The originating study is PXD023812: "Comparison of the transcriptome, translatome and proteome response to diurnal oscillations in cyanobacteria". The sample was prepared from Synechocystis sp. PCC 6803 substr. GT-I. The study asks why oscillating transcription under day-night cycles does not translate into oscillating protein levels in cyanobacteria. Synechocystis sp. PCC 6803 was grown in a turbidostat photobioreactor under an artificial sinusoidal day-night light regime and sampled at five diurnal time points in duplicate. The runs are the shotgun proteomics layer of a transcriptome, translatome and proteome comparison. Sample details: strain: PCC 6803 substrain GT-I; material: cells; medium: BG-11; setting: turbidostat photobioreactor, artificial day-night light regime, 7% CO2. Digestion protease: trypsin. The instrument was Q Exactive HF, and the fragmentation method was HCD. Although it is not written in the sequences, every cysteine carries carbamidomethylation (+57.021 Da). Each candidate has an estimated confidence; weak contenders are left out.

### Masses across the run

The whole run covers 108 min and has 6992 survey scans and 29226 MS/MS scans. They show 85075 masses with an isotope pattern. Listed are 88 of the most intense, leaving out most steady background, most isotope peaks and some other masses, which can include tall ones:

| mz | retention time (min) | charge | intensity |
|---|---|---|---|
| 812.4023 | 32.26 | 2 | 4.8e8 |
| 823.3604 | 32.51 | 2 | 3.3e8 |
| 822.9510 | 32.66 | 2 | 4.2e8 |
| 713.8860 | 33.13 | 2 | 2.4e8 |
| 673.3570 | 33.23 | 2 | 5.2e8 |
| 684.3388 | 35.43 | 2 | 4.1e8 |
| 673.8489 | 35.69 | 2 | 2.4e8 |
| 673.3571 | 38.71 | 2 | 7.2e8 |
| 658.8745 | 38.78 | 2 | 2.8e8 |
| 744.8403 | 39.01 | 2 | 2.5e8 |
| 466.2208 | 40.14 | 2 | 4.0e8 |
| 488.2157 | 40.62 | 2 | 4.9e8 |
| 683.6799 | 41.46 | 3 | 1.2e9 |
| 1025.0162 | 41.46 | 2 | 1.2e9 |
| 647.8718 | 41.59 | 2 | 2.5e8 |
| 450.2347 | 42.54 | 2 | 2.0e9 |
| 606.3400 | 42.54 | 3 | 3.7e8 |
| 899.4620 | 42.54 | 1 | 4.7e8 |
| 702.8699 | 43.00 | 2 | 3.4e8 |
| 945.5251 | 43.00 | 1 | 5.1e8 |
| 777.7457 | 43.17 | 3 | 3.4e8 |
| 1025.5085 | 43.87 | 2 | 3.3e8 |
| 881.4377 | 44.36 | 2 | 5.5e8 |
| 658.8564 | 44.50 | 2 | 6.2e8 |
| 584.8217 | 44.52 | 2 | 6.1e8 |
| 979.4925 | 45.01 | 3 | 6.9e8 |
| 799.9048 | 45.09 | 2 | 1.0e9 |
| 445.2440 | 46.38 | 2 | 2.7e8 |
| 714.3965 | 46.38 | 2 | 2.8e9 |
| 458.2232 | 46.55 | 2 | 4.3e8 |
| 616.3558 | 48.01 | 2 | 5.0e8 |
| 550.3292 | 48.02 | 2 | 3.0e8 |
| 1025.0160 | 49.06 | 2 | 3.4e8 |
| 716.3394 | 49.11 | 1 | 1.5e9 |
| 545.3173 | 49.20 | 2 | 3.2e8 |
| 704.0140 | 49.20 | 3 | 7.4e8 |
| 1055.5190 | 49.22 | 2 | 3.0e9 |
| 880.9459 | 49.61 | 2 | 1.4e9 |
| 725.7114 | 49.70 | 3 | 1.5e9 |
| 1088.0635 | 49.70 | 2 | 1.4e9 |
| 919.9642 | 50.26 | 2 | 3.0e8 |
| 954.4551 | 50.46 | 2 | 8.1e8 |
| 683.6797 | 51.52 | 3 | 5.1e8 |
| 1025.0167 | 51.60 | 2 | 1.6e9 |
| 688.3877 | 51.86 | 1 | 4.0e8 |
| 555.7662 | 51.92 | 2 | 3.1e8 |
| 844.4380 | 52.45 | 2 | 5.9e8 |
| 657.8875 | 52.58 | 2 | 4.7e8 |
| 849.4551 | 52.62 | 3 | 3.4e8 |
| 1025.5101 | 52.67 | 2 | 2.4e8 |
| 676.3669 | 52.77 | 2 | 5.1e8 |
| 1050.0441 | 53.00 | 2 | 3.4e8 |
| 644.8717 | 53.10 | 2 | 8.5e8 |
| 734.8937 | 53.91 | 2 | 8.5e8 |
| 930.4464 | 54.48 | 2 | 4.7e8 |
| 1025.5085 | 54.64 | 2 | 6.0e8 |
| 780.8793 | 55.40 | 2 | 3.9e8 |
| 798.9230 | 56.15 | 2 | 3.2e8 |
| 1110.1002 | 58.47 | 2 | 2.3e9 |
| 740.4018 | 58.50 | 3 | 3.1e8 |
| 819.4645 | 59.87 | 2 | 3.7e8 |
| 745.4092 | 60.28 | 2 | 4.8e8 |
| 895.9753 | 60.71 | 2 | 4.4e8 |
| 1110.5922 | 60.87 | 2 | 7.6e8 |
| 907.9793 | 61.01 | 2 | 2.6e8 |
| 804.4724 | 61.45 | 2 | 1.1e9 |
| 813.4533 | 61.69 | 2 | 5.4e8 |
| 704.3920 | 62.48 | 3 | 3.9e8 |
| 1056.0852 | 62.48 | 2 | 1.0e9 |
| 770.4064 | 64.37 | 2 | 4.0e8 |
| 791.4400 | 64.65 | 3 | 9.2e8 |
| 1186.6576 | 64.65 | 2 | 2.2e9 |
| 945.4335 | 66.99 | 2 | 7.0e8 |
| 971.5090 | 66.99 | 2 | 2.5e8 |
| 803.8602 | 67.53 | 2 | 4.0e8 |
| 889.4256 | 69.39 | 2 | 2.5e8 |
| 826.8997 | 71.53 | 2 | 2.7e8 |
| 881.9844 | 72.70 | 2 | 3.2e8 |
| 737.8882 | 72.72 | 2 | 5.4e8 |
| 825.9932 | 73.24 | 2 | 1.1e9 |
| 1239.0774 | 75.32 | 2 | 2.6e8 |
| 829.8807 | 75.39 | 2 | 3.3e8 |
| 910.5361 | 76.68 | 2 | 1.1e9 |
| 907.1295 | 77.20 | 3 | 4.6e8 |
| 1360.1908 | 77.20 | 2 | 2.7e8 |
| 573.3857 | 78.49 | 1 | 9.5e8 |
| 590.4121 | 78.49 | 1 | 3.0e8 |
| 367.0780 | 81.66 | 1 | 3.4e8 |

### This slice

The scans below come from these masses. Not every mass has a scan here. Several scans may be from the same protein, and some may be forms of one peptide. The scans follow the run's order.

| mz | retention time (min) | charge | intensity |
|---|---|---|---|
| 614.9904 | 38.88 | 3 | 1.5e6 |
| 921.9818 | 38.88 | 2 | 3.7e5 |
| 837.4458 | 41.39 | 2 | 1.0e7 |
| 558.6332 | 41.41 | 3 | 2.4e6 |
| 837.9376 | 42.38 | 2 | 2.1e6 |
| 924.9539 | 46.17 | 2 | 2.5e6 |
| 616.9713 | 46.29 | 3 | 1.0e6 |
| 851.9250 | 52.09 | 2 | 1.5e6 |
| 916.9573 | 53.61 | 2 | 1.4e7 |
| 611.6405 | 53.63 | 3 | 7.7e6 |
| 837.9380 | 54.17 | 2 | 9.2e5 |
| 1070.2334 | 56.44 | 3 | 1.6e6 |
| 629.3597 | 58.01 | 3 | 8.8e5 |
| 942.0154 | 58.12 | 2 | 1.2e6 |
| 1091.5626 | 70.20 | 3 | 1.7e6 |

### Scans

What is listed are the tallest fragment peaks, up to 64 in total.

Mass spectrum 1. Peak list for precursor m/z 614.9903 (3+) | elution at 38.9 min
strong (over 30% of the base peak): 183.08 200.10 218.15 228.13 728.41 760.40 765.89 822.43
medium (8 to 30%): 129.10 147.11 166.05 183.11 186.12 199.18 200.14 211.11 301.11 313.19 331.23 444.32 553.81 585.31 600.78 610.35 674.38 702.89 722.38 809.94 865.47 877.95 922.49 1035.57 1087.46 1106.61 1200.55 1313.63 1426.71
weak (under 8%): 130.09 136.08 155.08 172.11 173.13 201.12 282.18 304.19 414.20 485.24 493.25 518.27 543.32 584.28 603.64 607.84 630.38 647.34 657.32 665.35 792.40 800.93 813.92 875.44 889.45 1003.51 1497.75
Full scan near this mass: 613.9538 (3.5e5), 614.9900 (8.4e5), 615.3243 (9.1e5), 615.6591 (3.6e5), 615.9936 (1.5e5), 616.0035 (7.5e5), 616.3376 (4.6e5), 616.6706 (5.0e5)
Rank 1: AQLSNDEERVAADIIAK
Est. probability: 99%
Peak annotations:
m/z 129.10: y1-H2O
m/z 130.09: y1-NH3
m/z 147.11: y1
m/z 172.11: a2
m/z 183.08: b2-NH3
m/z 200.10: b2
m/z 200.14: y2-H2O
m/z 201.12: y2-NH3
m/z 218.15: y2
m/z 313.19: b3
m/z 331.23: y3
m/z 444.32: y4
m/z 543.32: y10²⁺
m/z 607.84: y11²⁺
m/z 630.38: y6
m/z 665.35: y12²⁺
m/z 722.38: y13²⁺
m/z 765.89: y14²⁺
m/z 813.92: y15-NH3²⁺
m/z 822.43: y15²⁺
m/z 877.95: y16-NH3²⁺
m/z 1426.71: y13-NH3

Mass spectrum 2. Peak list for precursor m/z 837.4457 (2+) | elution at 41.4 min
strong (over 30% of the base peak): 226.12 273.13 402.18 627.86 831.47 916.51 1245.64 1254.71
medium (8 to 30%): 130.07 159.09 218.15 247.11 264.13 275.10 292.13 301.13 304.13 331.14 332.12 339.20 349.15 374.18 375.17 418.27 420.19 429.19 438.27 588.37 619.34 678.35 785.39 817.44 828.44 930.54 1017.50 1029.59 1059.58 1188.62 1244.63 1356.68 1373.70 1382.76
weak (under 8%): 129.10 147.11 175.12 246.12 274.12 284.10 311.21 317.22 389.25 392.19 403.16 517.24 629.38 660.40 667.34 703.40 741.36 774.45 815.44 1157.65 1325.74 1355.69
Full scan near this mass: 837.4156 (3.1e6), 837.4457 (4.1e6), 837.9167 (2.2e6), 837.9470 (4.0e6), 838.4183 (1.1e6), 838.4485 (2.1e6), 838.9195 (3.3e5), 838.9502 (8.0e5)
Rank 1: QYGAPQIVNDGITVAK
Est. probability: 99%
Peak annotations:
m/z 129.10: y1-H2O
m/z 147.11: y1
m/z 218.15: y2
m/z 226.12: int. PQ
m/z 264.13: a2
m/z 274.12: b2-H2O
m/z 275.10: b2-NH3
m/z 292.13: b2
m/z 317.22: y3
m/z 331.14: b3-H2O
m/z 332.12: b3-NH3
m/z 339.20: int. PQI
m/z 349.15: b3
m/z 392.19: a4
m/z 402.18: b4-H2O
m/z 403.16: b4-NH3
m/z 418.27: y4
m/z 420.19: b4
m/z 438.27: int. PQIV
m/z 517.24: b5
m/z 588.37: y6
m/z 619.34: y12-NH3²⁺
m/z 627.86: y12²⁺
m/z 667.34: int. PQIVND
m/z 703.40: y7
m/z 741.36: b7-NH3
m/z 817.44: y8
m/z 828.44: precursor-H2O²⁺
m/z 916.51: y9
m/z 1029.59: y10
m/z 1157.65: y11
m/z 1254.71: y12
m/z 1325.74: y13
m/z 1382.76: y14
Further peaks fit a co-eluting peptide: NWQGEEVGNASLTLR [z=2] - y1 175.12, b2 301.13, y3 389.25, b3 429.19, y6 660.40, y7 774.45, y8 831.47, y9 930.54, y10 1059.58, y11 1188.62, y12 1245.64, y13 1373.70

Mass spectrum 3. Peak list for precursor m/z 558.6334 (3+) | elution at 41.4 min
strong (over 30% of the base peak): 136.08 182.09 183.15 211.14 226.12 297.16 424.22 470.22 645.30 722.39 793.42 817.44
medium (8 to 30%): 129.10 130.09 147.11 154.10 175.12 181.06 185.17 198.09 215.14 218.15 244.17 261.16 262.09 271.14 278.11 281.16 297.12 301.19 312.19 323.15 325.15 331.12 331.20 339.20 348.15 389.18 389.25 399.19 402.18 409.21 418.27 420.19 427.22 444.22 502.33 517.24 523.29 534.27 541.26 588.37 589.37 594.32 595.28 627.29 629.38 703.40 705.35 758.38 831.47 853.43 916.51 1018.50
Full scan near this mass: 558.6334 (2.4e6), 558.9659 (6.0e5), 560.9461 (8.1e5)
The same neutral mass as scan 2, at another charge and at about the same time. The peaks in common include that scan's b5, y1, y2, y4, y6, y7, y8 and y9.
Rank 1: QYGAPQIVNDGITVAK
Est. probability: 99%
Peak annotations:
m/z 129.10: y1-H2O
m/z 130.09: y1-NH3
m/z 136.08: imm(Y)
m/z 147.11: y1
m/z 218.15: y2
m/z 226.12: int. GAP
m/z 297.16: int. APQ
m/z 339.20: int. PQI
m/z 389.18: int. YGAP
m/z 402.18: b4-H2O
m/z 418.27: y4
m/z 420.19: b4
m/z 517.24: b5
m/z 588.37: y6
m/z 627.29: b6-H2O
m/z 645.30: b6
m/z 703.40: y7
m/z 758.38: b7
m/z 817.44: y8
m/z 916.51: y9

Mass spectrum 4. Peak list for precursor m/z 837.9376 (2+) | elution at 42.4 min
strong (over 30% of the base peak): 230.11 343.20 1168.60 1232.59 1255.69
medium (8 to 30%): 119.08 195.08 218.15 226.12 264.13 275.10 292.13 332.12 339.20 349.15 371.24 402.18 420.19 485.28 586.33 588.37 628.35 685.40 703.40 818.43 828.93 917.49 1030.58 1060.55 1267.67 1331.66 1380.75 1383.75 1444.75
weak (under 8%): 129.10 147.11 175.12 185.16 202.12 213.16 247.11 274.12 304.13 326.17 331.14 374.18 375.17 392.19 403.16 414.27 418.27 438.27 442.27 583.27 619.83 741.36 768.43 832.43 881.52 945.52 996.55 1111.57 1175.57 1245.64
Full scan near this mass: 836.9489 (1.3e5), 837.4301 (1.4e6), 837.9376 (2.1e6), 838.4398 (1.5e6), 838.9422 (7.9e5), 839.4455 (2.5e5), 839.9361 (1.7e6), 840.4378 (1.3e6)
Compared with scan 3, the neutral mass is about 0.98 Da heavier. Shared peaks include that scan's b4, y1, y2, y4, y6 and y7. Shifted by that mass: that scan's y8 to 818.43, y9 to 917.49.
Rank 1: QYGAPQIVN[+0.9840]DGITVAK
Est. probability: 99%
Peak annotations:
m/z 129.10: y1-H2O
m/z 147.11: y1
m/z 218.15: y2
m/z 226.12: int. GAP
m/z 264.13: a2
m/z 274.12: b2-H2O
m/z 275.10: b2-NH3
m/z 292.13: b2
m/z 331.14: b3-H2O
m/z 332.12: b3-NH3
m/z 339.20: int. PQI
m/z 349.15: b3
m/z 392.19: a4
m/z 402.18: b4-H2O
m/z 403.16: b4-NH3
m/z 418.27: y4
m/z 420.19: b4
m/z 438.27: int. PQIV
m/z 588.37: y6
m/z 619.83: y12-NH3²⁺
m/z 628.35: y12²⁺
m/z 703.40: y7
m/z 741.36: b7-NH3
m/z 818.43: y8
m/z 828.93: precursor-H2O²⁺
m/z 917.49: y9
m/z 1030.58: y10
m/z 1255.69: y12
m/z 1383.75: y14

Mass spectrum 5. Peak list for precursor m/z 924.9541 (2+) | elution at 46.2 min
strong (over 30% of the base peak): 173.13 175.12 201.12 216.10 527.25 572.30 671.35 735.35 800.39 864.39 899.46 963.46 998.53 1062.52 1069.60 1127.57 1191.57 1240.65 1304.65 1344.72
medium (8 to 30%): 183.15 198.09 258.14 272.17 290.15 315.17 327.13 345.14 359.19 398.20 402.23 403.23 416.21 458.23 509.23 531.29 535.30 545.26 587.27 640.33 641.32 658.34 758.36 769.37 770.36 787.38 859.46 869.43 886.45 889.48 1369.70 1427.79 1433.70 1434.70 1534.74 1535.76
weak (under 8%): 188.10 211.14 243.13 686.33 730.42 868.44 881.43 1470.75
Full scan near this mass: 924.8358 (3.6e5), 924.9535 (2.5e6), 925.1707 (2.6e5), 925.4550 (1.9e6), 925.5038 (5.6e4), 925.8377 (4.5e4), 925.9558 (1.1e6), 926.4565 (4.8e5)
Rank 1: SLNTELEVVEGM[+15.9949]QIDR
Est. probability: 99%
Peak annotations:
m/z 173.13: a2
m/z 175.12: y1
m/z 188.10: int. NT-CO
m/z 198.09: int. NT-H2O
m/z 201.12: b2
m/z 216.10: int. NT
m/z 243.13: int. EL
m/z 290.15: y2
m/z 315.17: b3
m/z 327.13: int. NTE-H2O
m/z 345.14: int. NTE
m/z 398.20: b4-H2O
m/z 403.23: y3
m/z 416.21: b4
m/z 458.23: int. LNTE
m/z 527.25: b5-H2O
m/z 531.29: y4
m/z 545.26: b5
m/z 640.33: b6-H2O
m/z 641.32: b6-NH3
m/z 658.34: b6
m/z 671.35: y6-CH4SO
m/z 735.35: y6
m/z 769.37: b7-H2O
m/z 770.36: b7-NH3
m/z 787.38: b7
m/z 800.39: y7-CH4SO
m/z 864.39: y7
m/z 868.44: b8-H2O
m/z 869.43: b8-NH3
m/z 886.45: b8
m/z 899.46: y8-CH4SO
m/z 963.46: y8
m/z 998.53: y9-CH4SO
m/z 1062.52: y9
m/z 1127.57: y10-CH4SO
m/z 1191.57: y10
m/z 1240.65: y11-CH4SO
m/z 1304.65: y11
m/z 1369.70: y12-CH4SO
m/z 1433.70: y12
m/z 1434.70: y12 isotope
m/z 1470.75: y13-CH4SO
m/z 1534.74: y13

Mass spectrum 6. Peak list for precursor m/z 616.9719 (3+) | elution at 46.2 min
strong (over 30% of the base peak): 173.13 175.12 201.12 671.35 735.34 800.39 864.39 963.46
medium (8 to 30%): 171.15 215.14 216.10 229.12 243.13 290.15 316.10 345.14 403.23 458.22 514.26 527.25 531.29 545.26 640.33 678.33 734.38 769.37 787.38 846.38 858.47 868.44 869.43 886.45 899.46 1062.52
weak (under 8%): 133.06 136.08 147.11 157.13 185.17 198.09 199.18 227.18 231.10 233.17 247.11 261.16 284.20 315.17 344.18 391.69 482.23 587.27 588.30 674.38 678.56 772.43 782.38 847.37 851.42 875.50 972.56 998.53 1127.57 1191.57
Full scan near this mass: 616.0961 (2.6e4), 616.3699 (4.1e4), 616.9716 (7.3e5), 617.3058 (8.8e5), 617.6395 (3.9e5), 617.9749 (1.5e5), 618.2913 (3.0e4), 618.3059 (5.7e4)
The same neutral mass as scan 5, at another charge and at about the same time. Shared peaks include that scan's y2, y3, y4, y6, y7, y8, y9 and y10.
Rank 1: SLNTELEVVEGM[+15.9949]QIDR
Est. probability: 99%
Peak annotations:
m/z 173.13: a2
m/z 175.12: y1
m/z 198.09: int. NT-H2O
m/z 201.12: b2
m/z 215.14: int. EL-CO
m/z 216.10: int. NT
m/z 229.12: int. EV
m/z 231.10: int. TE
m/z 243.13: int. EL
m/z 290.15: y2
m/z 315.17: b3
m/z 344.18: int. TEL
m/z 345.14: int. NTE
m/z 403.23: y3
m/z 458.22: int. LNTE
m/z 482.23: y8²⁺
m/z 514.26: y4-NH3
m/z 527.25: b5-H2O
m/z 531.29: y4
m/z 545.26: b5
m/z 640.33: b6-H2O
m/z 671.35: y6-CH4SO
m/z 678.33: y5
m/z 735.34: y6
m/z 769.37: b7-H2O
m/z 787.38: b7
m/z 800.39: y7-CH4SO
m/z 846.38: y7-H2O
m/z 847.37: y7-NH3
m/z 864.39: y7
m/z 868.44: b8-H2O
m/z 869.43: b8-NH3
m/z 886.45: b8
m/z 899.46: y8-CH4SO
m/z 963.46: y8
m/z 998.53: y9-CH4SO
m/z 1062.52: y9
m/z 1127.57: y10-CH4SO
m/z 1191.57: y10

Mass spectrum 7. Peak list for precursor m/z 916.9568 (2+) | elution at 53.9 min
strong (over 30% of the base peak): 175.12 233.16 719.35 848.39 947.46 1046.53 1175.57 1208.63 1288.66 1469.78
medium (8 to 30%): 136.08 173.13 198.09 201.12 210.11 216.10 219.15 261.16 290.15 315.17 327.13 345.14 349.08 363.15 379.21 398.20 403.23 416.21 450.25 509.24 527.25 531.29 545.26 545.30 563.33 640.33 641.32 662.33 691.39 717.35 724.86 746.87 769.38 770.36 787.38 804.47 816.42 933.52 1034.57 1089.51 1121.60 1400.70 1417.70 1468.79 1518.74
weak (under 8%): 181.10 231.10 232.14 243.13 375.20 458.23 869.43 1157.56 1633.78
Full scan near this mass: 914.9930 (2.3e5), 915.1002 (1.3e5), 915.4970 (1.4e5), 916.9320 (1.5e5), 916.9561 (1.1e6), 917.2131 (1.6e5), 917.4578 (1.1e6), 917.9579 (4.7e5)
Compared with scan 5, this peptide measures about 15.99 Da lighter. The peaks in common include that scan's b3, b4, b5, b7, y1, y2, y3 and y4. Shifted by that mass: scan 5's y6 to 719.35, y7 to 848.39, y8 to 947.46, y9 to 1046.53, y10 to 1175.57.
Rank 1: SLNTELEVVEGMQIDR
Est. probability: 99%
Peak annotations:
m/z 173.13: a2
m/z 175.12: y1
m/z 198.09: int. NT-H2O
m/z 201.12: b2
m/z 216.10: int. NT
m/z 231.10: int. TE
m/z 243.13: int. EL
m/z 290.15: y2
m/z 315.17: b3
m/z 327.13: int. NTE-H2O
m/z 345.14: int. NTE
m/z 398.20: b4-H2O
m/z 403.23: y3
m/z 416.21: b4
m/z 458.23: int. LNTE
m/z 527.25: b5-H2O
m/z 531.29: y4
m/z 545.26: b5
m/z 640.33: b6-H2O
m/z 641.32: b6-NH3
m/z 662.33: y5
m/z 719.35: y6
m/z 769.38: b7-H2O
m/z 770.36: b7-NH3
m/z 787.38: b7
m/z 848.39: y7
m/z 869.43: b8-NH3
m/z 947.46: y8
m/z 1046.53: y9
m/z 1157.56: y10-H2O
m/z 1175.57: y10
m/z 1288.66: y11
m/z 1417.70: y12
m/z 1518.74: y13

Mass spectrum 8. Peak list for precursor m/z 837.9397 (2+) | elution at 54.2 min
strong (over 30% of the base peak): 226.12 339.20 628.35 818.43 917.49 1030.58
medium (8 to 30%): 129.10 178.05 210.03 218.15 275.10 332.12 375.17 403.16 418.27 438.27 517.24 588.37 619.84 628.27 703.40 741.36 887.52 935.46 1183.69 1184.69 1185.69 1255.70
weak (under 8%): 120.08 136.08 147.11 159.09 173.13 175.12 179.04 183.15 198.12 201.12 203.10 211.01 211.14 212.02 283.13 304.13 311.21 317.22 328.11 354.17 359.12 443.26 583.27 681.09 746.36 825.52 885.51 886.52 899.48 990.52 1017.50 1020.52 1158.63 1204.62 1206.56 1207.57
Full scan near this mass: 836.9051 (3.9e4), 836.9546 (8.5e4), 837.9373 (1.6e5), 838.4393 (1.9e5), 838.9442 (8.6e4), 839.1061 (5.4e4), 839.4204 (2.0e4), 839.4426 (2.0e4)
The same precursor as scan 4, but 12 min later. Recurring here: scan 4's y4, y6, y7, y8, y9, y10, y12 and y12²⁺.
Rank 1: QYGAPQIVN[+0.9840]DGITVAK
Est. probability: 99%
Peak annotations:
m/z 129.10: y1-H2O
m/z 136.08: imm(Y)
m/z 147.11: y1
m/z 198.12: int. PQ-CO
m/z 201.12: y2-NH3
m/z 218.15: y2
m/z 226.12: int. PQ
m/z 275.10: b2-NH3
m/z 317.22: y3
m/z 332.12: b3-NH3
m/z 339.20: int. PQI
m/z 403.16: b4-NH3
m/z 418.27: y4
m/z 438.27: int. PQIV
m/z 517.24: b5
m/z 588.37: y6
m/z 619.84: y12-NH3²⁺
m/z 628.27: b6-NH3
m/z 628.35: y12²⁺
m/z 703.40: y7
m/z 741.36: b7-NH3
m/z 818.43: y8
m/z 899.48: y9-H2O
m/z 917.49: y9
m/z 1030.58: y10
m/z 1158.63: y11
m/z 1255.70: y12

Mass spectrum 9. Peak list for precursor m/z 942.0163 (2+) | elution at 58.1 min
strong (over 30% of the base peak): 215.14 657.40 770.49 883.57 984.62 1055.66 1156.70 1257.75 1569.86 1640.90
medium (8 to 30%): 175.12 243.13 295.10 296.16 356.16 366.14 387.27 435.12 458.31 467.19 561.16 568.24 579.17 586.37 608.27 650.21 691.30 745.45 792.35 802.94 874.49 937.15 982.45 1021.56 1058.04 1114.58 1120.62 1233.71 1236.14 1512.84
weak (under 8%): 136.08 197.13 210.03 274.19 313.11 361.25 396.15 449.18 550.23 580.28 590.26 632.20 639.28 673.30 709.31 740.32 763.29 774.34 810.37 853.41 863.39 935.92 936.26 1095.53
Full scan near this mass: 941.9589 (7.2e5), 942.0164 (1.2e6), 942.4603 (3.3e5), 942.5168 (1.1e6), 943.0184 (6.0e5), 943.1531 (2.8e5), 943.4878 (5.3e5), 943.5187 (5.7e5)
Rank 1: EIAGD[-18.0106]GTTTATIIAQALVR
Est. probability: 80%
Runners-up: EIAGDGT[-18.0106]TTATIIAQALVR [5%]
Peak annotations (top candidate):
m/z 175.12: y1
m/z 215.14: a2
m/z 243.13: b2
m/z 274.19: y2
m/z 296.16: b3-H2O
m/z 313.11: int. GD[-18.0106]GT
m/z 387.27: y3
m/z 458.31: y4
m/z 586.37: y5
m/z 608.27: b7-H2O
m/z 657.40: y6
m/z 709.31: b8-H2O
m/z 770.49: y7
m/z 810.37: b9-H2O
m/z 883.57: y8
m/z 982.45: b11-H2O
m/z 984.62: y9
m/z 1055.66: y10
m/z 1095.53: b12-H2O
m/z 1156.70: y11
m/z 1257.75: y12
m/z 1512.84: y15
m/z 1569.86: y16
m/z 1640.90: y17

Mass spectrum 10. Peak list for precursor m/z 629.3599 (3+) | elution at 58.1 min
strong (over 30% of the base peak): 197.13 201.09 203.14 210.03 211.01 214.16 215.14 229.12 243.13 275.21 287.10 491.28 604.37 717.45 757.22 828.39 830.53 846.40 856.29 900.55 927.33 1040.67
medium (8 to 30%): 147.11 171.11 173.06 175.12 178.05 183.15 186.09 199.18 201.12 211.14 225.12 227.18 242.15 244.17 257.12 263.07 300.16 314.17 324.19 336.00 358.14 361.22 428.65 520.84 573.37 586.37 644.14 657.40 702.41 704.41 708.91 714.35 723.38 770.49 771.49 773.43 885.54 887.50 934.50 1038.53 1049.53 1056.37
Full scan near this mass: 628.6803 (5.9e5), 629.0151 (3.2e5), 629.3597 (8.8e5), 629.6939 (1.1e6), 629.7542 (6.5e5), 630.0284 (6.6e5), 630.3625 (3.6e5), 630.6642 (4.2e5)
Rank 1: QLVEFDNPLILITDKK
Est. probability: 99%
Peak annotations:
m/z 147.11: y1
m/z 214.16: a2
m/z 225.12: b2-NH3
m/z 242.15: b2
m/z 275.21: y2
m/z 324.19: b3-NH3
m/z 491.28: y4
m/z 520.84: y9²⁺
m/z 604.37: y5
m/z 708.91: y12²⁺
m/z 714.35: b6-H2O
m/z 717.45: y6
m/z 773.43: y13²⁺
m/z 828.39: b7-H2O
m/z 830.53: y7
m/z 846.40: b7
m/z 1038.53: b9-H2O
m/z 1040.67: y9

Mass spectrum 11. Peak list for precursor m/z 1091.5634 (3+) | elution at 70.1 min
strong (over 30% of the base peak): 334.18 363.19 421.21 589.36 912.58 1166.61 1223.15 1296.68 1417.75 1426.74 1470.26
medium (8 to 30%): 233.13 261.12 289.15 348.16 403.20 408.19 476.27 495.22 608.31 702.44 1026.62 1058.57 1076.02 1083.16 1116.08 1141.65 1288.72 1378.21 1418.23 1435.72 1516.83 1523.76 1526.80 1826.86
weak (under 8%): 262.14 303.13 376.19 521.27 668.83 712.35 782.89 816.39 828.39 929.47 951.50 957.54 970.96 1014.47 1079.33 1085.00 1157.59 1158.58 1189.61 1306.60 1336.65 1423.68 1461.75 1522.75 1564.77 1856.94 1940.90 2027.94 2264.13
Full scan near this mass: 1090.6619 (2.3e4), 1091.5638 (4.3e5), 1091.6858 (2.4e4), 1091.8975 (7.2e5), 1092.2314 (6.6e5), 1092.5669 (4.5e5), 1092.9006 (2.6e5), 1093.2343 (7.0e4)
Rank 1: GYISPYFITDSDRQLVEFDNPLILITDK
Est. probability: 99%
Peak annotations:
m/z 233.13: int. PY-CO
m/z 261.12: int. PY
m/z 262.14: y2
m/z 334.18: b3
m/z 348.16: int. SPY
m/z 363.19: y3
m/z 376.19: int. VEF
m/z 403.20: b4-H2O
m/z 408.19: int. PYF
m/z 421.21: b4
m/z 476.27: y4
m/z 495.22: int. SPYF
m/z 521.27: int. PYFI
m/z 589.36: y5
m/z 702.44: y6
m/z 828.39: b7
m/z 912.58: y8
m/z 957.54: y16²⁺
m/z 1026.62: y9
m/z 1058.57: y18²⁺
m/z 1116.08: y19²⁺
m/z 1141.65: y10
m/z 1157.59: y20-H2O²⁺
m/z 1166.61: y20²⁺
m/z 1223.15: y21²⁺
m/z 1288.72: y11
m/z 1296.68: y22²⁺
m/z 1378.21: y23²⁺
m/z 1417.75: y12
m/z 1418.23: y24-NH3²⁺
m/z 1426.74: y24²⁺
m/z 1461.75: y25-NH3²⁺
m/z 1470.26: y25²⁺
m/z 1516.83: y13
m/z 1526.80: y26²⁺

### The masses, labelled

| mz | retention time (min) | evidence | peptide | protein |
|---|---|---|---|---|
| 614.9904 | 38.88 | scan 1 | AQLSNDEERVAADIIAK | groEL2 |
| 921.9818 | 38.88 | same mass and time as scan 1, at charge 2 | AQLSNDEERVAADIIAK | groEL2 |
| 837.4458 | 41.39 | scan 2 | QYGAPQIVNDGITVAK | groEL2 |
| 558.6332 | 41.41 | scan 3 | QYGAPQIVNDGITVAK | groEL2 |
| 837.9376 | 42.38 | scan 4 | QYGAPQIVN[+0.9840]DGITVAK | groEL2 |
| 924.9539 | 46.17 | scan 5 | SLNTELEVVEGM[+15.9949]QIDR | groEL2 |
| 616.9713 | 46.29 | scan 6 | SLNTELEVVEGM[+15.9949]QIDR | groEL2 |
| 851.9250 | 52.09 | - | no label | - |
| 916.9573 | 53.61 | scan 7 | SLNTELEVVEGMQIDR | groEL2 |
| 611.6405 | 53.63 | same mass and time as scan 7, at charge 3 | SLNTELEVVEGMQIDR | groEL2 |
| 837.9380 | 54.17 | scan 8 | QYGAPQIVN[+0.9840]DGITVAK | groEL2 |
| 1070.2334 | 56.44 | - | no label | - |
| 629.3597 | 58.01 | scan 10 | QLVEFDNPLILITDKK | groEL2 |
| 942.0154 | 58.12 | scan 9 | EIAGD[-18.0106]GTTTATIIAQALVR (site uncertain) | groEL2 |
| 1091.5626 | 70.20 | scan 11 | GYISPYFITDSDRQLVEFDNPLILITDK | groEL2 |

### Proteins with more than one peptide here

- Scans 1, 2, 3, 4, 5, 6, 7, 8, 9, 10 and 11: 6 peptides of Chaperonin GroEL 2 (groEL2, P22034). These scans cover residues 42-57, 82-100, 180-224 and 431-447 of its 552 residues.